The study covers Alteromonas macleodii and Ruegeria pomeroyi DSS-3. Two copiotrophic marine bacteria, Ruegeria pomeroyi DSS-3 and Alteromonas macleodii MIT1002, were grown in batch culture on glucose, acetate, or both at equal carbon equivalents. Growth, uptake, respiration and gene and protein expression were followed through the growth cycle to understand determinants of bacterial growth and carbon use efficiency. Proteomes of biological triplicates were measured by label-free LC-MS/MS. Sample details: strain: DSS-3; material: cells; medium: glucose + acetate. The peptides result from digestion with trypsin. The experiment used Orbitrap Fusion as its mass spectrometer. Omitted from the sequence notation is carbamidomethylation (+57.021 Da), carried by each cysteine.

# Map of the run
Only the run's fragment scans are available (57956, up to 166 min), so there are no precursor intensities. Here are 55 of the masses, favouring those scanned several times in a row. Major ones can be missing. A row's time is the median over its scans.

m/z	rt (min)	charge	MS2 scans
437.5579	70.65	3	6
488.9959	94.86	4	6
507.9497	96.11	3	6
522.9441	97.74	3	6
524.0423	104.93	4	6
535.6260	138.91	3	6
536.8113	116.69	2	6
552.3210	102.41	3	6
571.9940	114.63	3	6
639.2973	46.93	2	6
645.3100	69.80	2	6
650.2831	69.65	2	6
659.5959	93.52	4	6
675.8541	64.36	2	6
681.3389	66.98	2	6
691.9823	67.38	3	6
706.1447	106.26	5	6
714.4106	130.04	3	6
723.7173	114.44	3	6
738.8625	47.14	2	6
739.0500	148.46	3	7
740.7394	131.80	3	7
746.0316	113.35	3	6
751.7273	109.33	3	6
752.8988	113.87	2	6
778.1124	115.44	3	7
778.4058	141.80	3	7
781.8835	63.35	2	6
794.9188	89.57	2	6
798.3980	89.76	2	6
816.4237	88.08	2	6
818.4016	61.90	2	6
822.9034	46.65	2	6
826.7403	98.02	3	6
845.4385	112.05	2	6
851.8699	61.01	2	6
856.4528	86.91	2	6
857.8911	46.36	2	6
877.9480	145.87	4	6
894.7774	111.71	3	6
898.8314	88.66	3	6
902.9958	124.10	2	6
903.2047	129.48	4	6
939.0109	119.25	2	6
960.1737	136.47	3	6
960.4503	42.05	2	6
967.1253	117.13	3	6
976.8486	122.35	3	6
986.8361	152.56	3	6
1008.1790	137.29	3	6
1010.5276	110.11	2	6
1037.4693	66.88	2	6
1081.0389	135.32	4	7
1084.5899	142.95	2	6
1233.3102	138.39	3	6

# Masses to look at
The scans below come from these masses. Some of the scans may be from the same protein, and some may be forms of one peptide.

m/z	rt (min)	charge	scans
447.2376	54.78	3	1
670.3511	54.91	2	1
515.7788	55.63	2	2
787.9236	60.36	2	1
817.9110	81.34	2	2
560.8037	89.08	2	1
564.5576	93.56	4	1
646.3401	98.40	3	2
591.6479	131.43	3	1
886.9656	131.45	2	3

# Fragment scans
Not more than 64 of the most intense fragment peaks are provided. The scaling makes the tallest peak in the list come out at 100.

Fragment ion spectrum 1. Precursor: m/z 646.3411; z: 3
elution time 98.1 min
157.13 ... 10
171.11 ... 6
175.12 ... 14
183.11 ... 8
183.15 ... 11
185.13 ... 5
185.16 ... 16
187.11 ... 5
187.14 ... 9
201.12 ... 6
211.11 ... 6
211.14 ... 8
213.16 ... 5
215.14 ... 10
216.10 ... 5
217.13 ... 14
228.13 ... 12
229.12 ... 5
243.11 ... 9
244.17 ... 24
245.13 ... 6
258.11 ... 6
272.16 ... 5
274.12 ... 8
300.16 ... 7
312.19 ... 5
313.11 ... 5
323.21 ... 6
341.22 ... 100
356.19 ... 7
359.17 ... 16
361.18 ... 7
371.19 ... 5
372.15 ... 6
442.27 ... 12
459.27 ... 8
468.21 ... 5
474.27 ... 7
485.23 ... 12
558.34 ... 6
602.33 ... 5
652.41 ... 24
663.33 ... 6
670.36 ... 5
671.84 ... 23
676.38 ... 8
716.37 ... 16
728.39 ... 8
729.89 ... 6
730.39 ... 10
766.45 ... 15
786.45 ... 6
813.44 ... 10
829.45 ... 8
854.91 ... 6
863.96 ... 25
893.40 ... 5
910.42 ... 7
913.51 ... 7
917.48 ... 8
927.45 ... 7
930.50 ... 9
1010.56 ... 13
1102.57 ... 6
Candidate sequences: not identified

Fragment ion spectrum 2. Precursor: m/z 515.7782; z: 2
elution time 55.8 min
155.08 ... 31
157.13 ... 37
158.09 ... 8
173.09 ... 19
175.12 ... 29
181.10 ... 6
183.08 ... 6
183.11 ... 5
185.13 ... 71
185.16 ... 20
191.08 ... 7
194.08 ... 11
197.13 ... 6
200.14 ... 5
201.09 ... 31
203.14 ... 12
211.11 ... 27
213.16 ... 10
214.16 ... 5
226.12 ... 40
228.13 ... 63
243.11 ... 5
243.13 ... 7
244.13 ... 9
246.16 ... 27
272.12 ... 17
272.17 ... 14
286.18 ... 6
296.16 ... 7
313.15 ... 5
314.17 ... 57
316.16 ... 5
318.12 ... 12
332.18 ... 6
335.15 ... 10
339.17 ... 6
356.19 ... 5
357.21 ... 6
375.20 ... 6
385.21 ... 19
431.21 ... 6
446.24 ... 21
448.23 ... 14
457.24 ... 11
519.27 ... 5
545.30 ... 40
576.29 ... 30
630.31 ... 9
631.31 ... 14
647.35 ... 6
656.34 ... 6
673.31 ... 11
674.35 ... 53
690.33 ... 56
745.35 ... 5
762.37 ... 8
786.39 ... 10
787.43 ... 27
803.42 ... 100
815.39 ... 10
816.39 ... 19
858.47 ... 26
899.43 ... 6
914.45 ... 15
Candidate sequences:
  ATALEVAEAR: 99%
Source protein: Amidase, hydantoinase/carbamoylase family (SPO3304, Q5LNA8)
Matched peaks: 175.12 [y1]; 246.16 [y2]; 375.20 [y3]; 446.24 [y4]; 545.30 [y5]; 674.35 [y6]; 787.43 [y7]; 858.47 [y8]; 173.09 [b2]; 244.13 [b3]; 357.21 [b4]; 158.09 [y1-NH3]; 656.34 [y6-H2O]; 155.08 [b2-H2O]; 226.12 [b3-H2O]; 272.12 [internal AEA]; 286.18 [internal TAL]; 296.16 [internal ALE-H2O]; 314.17 [internal ALE]
Probably mixed in: VQLNGALCR (2+), giving 228.13 [b2]; 335.15 [y2]; 448.23 [y3]; 519.27 [y4]; 576.29 [y5]; 690.33 [y6]; 803.42 [y7]

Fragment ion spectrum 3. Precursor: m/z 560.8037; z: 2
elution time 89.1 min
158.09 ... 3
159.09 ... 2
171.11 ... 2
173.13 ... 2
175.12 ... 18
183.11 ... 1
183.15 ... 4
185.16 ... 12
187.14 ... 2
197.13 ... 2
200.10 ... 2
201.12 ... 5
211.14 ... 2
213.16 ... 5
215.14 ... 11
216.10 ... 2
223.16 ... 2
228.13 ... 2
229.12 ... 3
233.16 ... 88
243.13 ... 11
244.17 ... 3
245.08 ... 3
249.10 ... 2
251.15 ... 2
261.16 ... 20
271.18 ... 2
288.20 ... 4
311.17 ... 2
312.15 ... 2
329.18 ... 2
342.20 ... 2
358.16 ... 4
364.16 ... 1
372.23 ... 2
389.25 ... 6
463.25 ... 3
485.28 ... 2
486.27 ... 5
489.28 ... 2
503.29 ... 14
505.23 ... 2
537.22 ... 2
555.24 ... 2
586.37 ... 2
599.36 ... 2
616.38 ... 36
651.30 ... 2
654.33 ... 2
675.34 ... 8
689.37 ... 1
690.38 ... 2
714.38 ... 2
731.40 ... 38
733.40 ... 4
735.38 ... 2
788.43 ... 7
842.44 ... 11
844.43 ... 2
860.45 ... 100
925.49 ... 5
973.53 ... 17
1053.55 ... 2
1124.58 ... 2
Candidate sequences:
  FLEDLNTLR: 99%
Source protein: Amidase, hydantoinase/carbamoylase family (SPO3304, Q5LNA8)
Matched peaks: 175.12 [y1]; 288.20 [y2]; 389.25 [y3]; 503.29 [y4]; 616.38 [y5]; 731.40 [y6]; 860.45 [y7]; 973.53 [y8]; 261.16 [b2]; 505.23 [b4]; 158.09 [y1-NH3]; 271.18 [y2-NH3]; 372.23 [y3-NH3]; 485.28 [y4-H2O]; 486.27 [y4-NH3]; 599.36 [y5-NH3]; 714.38 [y6-NH3]; 842.44 [y7-H2O]; 233.16 [a2]; 187.14 [internal TL-CO]; 197.13 [internal TL-H2O]; 201.12 [internal DL-CO]; 215.14 [internal TL]; 216.10 [internal NT]; 228.13 [internal LN]; 229.12 [internal DL]; 243.13 [internal LE]; 245.08 [internal ED]; 311.17 [internal LNT-H2O]; 329.18 [internal LNT]; 358.16 [internal LED]

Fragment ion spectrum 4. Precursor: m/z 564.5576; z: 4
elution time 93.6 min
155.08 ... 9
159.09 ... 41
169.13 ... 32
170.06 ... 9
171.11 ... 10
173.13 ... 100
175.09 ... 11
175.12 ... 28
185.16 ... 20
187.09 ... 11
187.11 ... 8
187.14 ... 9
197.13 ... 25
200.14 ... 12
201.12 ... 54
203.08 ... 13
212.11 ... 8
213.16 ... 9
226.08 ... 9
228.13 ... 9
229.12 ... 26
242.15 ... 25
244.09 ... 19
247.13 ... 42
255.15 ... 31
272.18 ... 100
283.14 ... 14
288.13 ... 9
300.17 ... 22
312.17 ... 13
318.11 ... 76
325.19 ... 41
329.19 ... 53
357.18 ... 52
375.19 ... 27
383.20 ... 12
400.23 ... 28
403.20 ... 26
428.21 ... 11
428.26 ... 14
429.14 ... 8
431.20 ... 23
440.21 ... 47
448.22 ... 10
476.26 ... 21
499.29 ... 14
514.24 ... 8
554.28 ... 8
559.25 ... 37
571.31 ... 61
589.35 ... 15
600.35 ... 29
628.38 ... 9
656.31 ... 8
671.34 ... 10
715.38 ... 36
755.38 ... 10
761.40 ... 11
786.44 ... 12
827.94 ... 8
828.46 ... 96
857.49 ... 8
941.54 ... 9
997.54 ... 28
Candidate sequences:
  TVWTIGHVNLHPNASSIVPGR: 90%
Source protein: Amidase, hydantoinase/carbamoylase family (SPO3304, Q5LNA8)
Matched peaks: 175.12 [y1]; 329.19 [y3]; 428.26 [y4]; 628.38 [y6]; 786.44 [y8]; 997.54 [y10]; 827.94 [y16²⁺]; 201.12 [b2]; 312.17 [y3-NH3]; 173.13 [a2]; 283.14 [internal PNA]; 159.09 [imm(W)]

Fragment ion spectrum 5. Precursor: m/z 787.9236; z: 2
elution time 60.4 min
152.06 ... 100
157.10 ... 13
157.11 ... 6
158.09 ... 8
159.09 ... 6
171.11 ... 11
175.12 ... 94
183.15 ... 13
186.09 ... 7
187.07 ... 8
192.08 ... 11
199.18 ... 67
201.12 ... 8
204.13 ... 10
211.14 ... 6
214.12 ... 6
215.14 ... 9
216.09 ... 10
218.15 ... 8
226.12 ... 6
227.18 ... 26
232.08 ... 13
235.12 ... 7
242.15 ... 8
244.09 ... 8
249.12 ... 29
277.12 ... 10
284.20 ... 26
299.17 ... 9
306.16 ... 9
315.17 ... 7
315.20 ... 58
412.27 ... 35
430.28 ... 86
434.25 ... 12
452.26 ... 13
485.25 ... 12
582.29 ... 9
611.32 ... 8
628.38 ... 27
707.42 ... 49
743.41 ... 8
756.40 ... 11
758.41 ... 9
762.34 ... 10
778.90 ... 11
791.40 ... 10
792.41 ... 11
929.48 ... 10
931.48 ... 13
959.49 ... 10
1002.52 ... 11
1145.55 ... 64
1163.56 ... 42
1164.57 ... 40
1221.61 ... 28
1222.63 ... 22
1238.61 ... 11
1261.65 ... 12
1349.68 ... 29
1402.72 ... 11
Candidate sequences:
  GVVRPAYSEADIAAR: 90%
Source protein: Amidase, hydantoinase/carbamoylase family (SPO3304, Q5LNA8)
Matched peaks: 175.12 [y1]; 430.28 [y4]; 1163.56 [y11]; 582.29 [y11²⁺]; 157.10 [b2]; 412.27 [b4]; 743.41 [b7]; 959.49 [b9]; 1145.55 [b11]; 157.11 [y1-H2O]; 158.09 [y1-NH3]; 778.90 [parent-H2O²⁺]

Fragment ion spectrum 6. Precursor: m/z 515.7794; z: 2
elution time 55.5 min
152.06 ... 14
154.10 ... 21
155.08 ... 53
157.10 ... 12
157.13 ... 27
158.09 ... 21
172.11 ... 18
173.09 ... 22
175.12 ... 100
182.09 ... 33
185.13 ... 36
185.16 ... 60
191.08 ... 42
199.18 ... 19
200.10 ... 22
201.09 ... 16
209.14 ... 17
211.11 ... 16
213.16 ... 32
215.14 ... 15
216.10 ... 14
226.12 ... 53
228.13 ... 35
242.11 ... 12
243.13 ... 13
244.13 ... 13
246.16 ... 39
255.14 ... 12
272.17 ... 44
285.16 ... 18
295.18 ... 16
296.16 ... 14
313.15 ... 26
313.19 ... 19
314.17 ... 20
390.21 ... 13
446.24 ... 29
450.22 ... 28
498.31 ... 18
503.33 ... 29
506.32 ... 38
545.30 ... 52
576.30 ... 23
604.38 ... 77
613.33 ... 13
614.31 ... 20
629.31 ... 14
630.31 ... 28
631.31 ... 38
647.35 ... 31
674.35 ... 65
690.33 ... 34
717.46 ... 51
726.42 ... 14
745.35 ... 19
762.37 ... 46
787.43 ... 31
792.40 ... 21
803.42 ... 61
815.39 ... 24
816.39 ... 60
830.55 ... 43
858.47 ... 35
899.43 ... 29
Same precursor as scan 2 and at about the same time. Shared peaks include scan 2's b3, y1, y2, y4, y5, y6, y7 and y8.
Candidate sequences:
  ATALEVAEAR: 99%
Source protein: Amidase, hydantoinase/carbamoylase family (SPO3304, Q5LNA8)
Matched peaks: 175.12 [y1]; 246.16 [y2]; 446.24 [y4]; 545.30 [y5]; 674.35 [y6]; 787.43 [y7]; 858.47 [y8]; 173.09 [b2]; 244.13 [b3]; 158.09 [y1-NH3]; 155.08 [b2-H2O]; 226.12 [b3-H2O]; 296.16 [internal ALE-H2O]; 314.17 [internal ALE]

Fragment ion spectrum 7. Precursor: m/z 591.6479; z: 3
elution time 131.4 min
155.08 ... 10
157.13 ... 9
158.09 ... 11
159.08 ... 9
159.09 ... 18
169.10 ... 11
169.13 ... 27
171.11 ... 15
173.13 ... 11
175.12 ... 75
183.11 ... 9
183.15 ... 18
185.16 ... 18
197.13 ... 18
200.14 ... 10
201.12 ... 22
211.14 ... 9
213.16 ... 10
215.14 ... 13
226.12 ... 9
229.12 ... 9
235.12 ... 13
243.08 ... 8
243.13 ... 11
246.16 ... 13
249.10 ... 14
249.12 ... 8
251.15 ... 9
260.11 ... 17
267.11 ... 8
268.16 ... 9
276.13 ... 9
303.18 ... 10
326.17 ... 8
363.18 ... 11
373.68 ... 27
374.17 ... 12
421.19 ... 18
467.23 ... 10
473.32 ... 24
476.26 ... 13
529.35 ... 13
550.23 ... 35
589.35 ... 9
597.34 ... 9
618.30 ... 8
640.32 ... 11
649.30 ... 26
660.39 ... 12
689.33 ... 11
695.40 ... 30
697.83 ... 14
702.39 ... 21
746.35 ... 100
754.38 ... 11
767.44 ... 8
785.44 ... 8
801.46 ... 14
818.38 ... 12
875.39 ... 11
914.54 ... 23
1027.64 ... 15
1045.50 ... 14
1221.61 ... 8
Candidate sequences:
  LSFGPLLGLEPVEMDR: 99%
Source protein: Amidase, hydantoinase/carbamoylase family (SPO3304, Q5LNA8)
Matched peaks: 175.12 [y1]; 421.19 [y3]; 550.23 [y4]; 649.30 [y5]; 746.35 [y6]; 373.68 [y6²⁺]; 875.39 [y7]; 1045.50 [y9]; 201.12 [b2]; 158.09 [y1-NH3]; 183.11 [b2-H2O]; 597.34 [b6-H2O]; 767.44 [b8-H2O]; 173.13 [a2]; 268.16 [internal GPL]; 326.17 [internal EPV]

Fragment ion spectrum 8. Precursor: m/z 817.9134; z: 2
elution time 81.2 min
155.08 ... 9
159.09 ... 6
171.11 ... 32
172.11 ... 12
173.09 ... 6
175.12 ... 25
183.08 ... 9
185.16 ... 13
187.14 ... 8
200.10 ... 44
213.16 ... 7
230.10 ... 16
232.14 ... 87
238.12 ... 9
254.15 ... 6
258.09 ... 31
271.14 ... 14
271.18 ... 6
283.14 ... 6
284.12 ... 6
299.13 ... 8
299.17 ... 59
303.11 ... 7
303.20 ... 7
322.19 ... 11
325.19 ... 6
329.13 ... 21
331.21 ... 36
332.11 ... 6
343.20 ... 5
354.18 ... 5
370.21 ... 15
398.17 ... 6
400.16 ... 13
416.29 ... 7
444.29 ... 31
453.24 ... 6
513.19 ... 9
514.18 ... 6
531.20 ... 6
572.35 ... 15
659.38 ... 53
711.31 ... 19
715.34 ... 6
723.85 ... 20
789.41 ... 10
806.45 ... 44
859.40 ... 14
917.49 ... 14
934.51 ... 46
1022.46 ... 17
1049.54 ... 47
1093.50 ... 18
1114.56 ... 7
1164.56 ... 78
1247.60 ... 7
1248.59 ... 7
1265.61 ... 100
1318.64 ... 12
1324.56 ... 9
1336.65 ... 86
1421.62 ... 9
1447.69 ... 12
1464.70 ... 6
Candidate sequences:
  VAQATDDQFSQLVGR: 99%
Source protein: Transcriptional regulator, LysR family (SPO3240, Q5LNG5)
Matched peaks: 175.12 [y1]; 232.14 [y2]; 331.21 [y3]; 444.29 [y4]; 572.35 [y5]; 659.38 [y6]; 806.45 [y7]; 934.51 [y8]; 1049.54 [y9]; 1164.56 [y10]; 1265.61 [y11]; 1336.65 [y12]; 1464.70 [y13]; 171.11 [b2]; 299.17 [b3]; 370.21 [b4]; 917.49 [y8-NH3]; 1247.60 [y11-H2O]; 1248.59 [y11-NH3]; 1318.64 [y12-H2O]; 1447.69 [y13-NH3]; 723.85 [y13-H2O²⁺]; 453.24 [b5-H2O]; 271.18 [a3]; 155.08 [internal AT-H2O]; 172.11 [internal AQ-CO]; 173.09 [internal AT]; 185.16 [internal LV-CO]; 200.10 [internal AQ]; 213.16 [internal LV]; 271.14 [internal AQA]; 332.11 [internal TDD]

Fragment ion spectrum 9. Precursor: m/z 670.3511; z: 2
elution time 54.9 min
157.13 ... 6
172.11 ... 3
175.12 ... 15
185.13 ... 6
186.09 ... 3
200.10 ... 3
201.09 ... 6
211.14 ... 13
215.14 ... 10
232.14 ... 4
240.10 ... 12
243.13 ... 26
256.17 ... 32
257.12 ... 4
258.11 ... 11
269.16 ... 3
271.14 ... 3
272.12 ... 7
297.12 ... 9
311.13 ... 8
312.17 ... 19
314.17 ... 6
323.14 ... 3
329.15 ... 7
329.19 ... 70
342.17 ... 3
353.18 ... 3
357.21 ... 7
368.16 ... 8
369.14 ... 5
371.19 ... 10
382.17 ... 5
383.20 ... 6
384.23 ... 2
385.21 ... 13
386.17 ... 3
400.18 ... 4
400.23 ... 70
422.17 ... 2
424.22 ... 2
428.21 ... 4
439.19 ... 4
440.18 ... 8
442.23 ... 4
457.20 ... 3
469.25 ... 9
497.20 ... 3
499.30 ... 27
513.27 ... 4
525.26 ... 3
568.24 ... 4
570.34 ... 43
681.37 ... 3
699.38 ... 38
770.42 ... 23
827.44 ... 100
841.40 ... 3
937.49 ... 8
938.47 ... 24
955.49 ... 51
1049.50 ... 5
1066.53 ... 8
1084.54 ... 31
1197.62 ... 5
Candidate sequences:
  AALEQGAEAVAPGR: 99%
Source protein: Amidase, hydantoinase/carbamoylase family (SPO3304, Q5LNA8)
Matched peaks: 175.12 [y1]; 232.14 [y2]; 329.19 [y3]; 400.23 [y4]; 499.30 [y5]; 570.34 [y6]; 699.38 [y7]; 770.42 [y8]; 827.44 [y9]; 955.49 [y10]; 1084.54 [y11]; 1197.62 [y12]; 256.17 [b3]; 385.21 [b4]; 513.27 [b5]; 841.40 [b9]; 312.17 [y3-NH3]; 383.20 [y4-NH3]; 681.37 [y7-H2O]; 937.49 [y10-H2O]; 938.47 [y10-NH3]; 469.25 [y10-H2O²⁺]; 1066.53 [y11-H2O]; 357.21 [a4]; 157.13 [internal AL-CO]; 185.13 [internal AL]; 186.09 [internal QG]; 201.09 [internal AE]; 215.14 [internal LE-CO]; 240.10 [internal EQ-H2O]; 243.13 [internal LE]; 257.12 [internal QGA]; 258.11 [internal EQ]; 272.12 [internal AEA]; 314.17 [internal ALE]; 329.15 [internal GAEA]; 353.18 [internal LEQ-H2O]; 371.19 [internal LEQ]; 386.17 [internal EQGA]; 428.21 [internal LEQG]; 442.23 [internal ALEQ]

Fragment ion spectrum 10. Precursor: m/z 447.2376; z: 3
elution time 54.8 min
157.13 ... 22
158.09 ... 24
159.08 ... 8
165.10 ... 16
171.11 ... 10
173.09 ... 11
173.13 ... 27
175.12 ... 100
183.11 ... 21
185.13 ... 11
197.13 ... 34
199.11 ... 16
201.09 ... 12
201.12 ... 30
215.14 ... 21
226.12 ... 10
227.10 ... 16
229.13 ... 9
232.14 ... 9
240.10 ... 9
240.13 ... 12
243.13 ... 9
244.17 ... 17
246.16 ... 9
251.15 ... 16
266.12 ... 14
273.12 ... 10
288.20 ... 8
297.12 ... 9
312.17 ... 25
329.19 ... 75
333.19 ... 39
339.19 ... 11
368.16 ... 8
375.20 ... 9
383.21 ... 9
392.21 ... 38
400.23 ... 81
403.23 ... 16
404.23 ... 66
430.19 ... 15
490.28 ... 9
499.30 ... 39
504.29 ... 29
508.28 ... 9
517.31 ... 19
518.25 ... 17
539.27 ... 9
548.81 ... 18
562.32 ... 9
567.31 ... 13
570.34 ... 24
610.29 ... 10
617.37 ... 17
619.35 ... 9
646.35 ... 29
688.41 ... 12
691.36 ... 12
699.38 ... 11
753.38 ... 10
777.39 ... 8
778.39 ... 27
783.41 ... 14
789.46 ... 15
Same neutral mass as scan 9, in a different charge state and at about the same time. Shared peaks include that scan's y1, y2, y3, y4, y5 and y7.
Candidate sequences:
  AALEQGAEAVAPGR: 99%
Source protein: Amidase, hydantoinase/carbamoylase family (SPO3304, Q5LNA8)
Matched peaks: 175.12 [y1]; 232.14 [y2]; 329.19 [y3]; 165.10 [y3²⁺]; 400.23 [y4]; 499.30 [y5]; 699.38 [y7]; 158.09 [y1-NH3]; 312.17 [y3-NH3]; 383.21 [y4-NH3]; 226.12 [internal APG]

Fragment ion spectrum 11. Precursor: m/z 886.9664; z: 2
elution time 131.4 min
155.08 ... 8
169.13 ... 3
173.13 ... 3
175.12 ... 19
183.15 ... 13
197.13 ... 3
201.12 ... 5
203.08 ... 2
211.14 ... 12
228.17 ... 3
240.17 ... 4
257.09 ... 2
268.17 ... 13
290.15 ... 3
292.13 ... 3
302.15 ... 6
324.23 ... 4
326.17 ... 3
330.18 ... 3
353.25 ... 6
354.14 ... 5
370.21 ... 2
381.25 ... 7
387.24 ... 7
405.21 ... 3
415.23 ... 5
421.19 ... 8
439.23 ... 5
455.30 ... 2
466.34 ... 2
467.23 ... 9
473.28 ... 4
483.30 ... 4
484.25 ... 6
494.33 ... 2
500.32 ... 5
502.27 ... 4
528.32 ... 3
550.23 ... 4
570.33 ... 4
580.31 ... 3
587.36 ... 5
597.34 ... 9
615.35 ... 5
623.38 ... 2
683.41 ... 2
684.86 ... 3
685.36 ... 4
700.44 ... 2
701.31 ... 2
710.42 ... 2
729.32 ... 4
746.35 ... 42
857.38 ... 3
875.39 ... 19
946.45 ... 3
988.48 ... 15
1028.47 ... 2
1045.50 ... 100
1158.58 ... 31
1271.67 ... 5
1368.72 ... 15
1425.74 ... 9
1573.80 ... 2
The same neutral mass as scan 7, at another charge and at about the same time. The peaks in common include scan 7's b2, y1, y3, y4, y6, y7 and y9.
Candidate sequences:
  LSFGPLLGLEPVEMDR: 99%
Source protein: Amidase, hydantoinase/carbamoylase family (SPO3304, Q5LNA8)
Matched peaks: 175.12 [y1]; 290.15 [y2]; 421.19 [y3]; 550.23 [y4]; 746.35 [y6]; 875.39 [y7]; 988.48 [y8]; 1045.50 [y9]; 1158.58 [y10]; 1271.67 [y11]; 1368.72 [y12]; 684.86 [y12²⁺]; 1425.74 [y13]; 201.12 [b2]; 405.21 [b4]; 502.27 [b5]; 615.35 [b6]; 729.32 [y6-NH3]; 857.38 [y7-H2O]; 1028.47 [y9-NH3]; 330.18 [b3-H2O]; 484.25 [b5-H2O]; 597.34 [b6-H2O]; 710.42 [b7-H2O]; 173.13 [a2]; 587.36 [a6]; 155.08 [internal GP]; 169.13 [internal PV-CO]; 183.15 [internal PL-CO]; 197.13 [internal PV]; 211.14 [internal PL]; 268.17 [internal GPL]; 292.13 [internal SFG]; 302.15 [internal FGP]; 324.23 [internal PLL]; 326.17 [internal EPV]; 381.25 [internal GPLL]; 415.23 [internal FGPL]; 494.33 [internal PLLGL]; 623.38 [internal PLLGLE]; 685.36 [y12²⁺+i]

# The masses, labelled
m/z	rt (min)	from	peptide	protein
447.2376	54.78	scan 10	AALEQGAEAVAPGR	Amidase, hydantoinase/carbamoylase family (Q5LNA8)
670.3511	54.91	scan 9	AALEQGAEAVAPGR	Amidase, hydantoinase/carbamoylase family (Q5LNA8)
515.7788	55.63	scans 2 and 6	ATALEVAEAR	Amidase, hydantoinase/carbamoylase family (Q5LNA8)
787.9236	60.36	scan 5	GVVRPAYSEADIAAR	Amidase, hydantoinase/carbamoylase family (Q5LNA8)
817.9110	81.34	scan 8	VAQATDDQFSQLVGR	Transcriptional regulator, LysR family (Q5LNG5)
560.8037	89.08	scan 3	FLEDLNTLR	Amidase, hydantoinase/carbamoylase family (Q5LNA8)
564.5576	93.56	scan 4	TVWTIGHVNLHPNASSIVPGR	Amidase, hydantoinase/carbamoylase family (Q5LNA8)
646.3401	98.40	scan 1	unknown	-
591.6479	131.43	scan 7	LSFGPLLGLEPVEMDR	Amidase, hydantoinase/carbamoylase family (Q5LNA8)
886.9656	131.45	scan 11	LSFGPLLGLEPVEMDR	Amidase, hydantoinase/carbamoylase family (Q5LNA8)

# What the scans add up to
- Scans 2, 3, 4, 5, 6, 7, 9, 10 and 11: 6 peptides of Amidase, hydantoinase/carbamoylase family (SPO3304, Q5LNA8). These scans cover residues 8-16, 26-40, 245-265, 289-298, 302-317 and 321-334 of its 394 residues.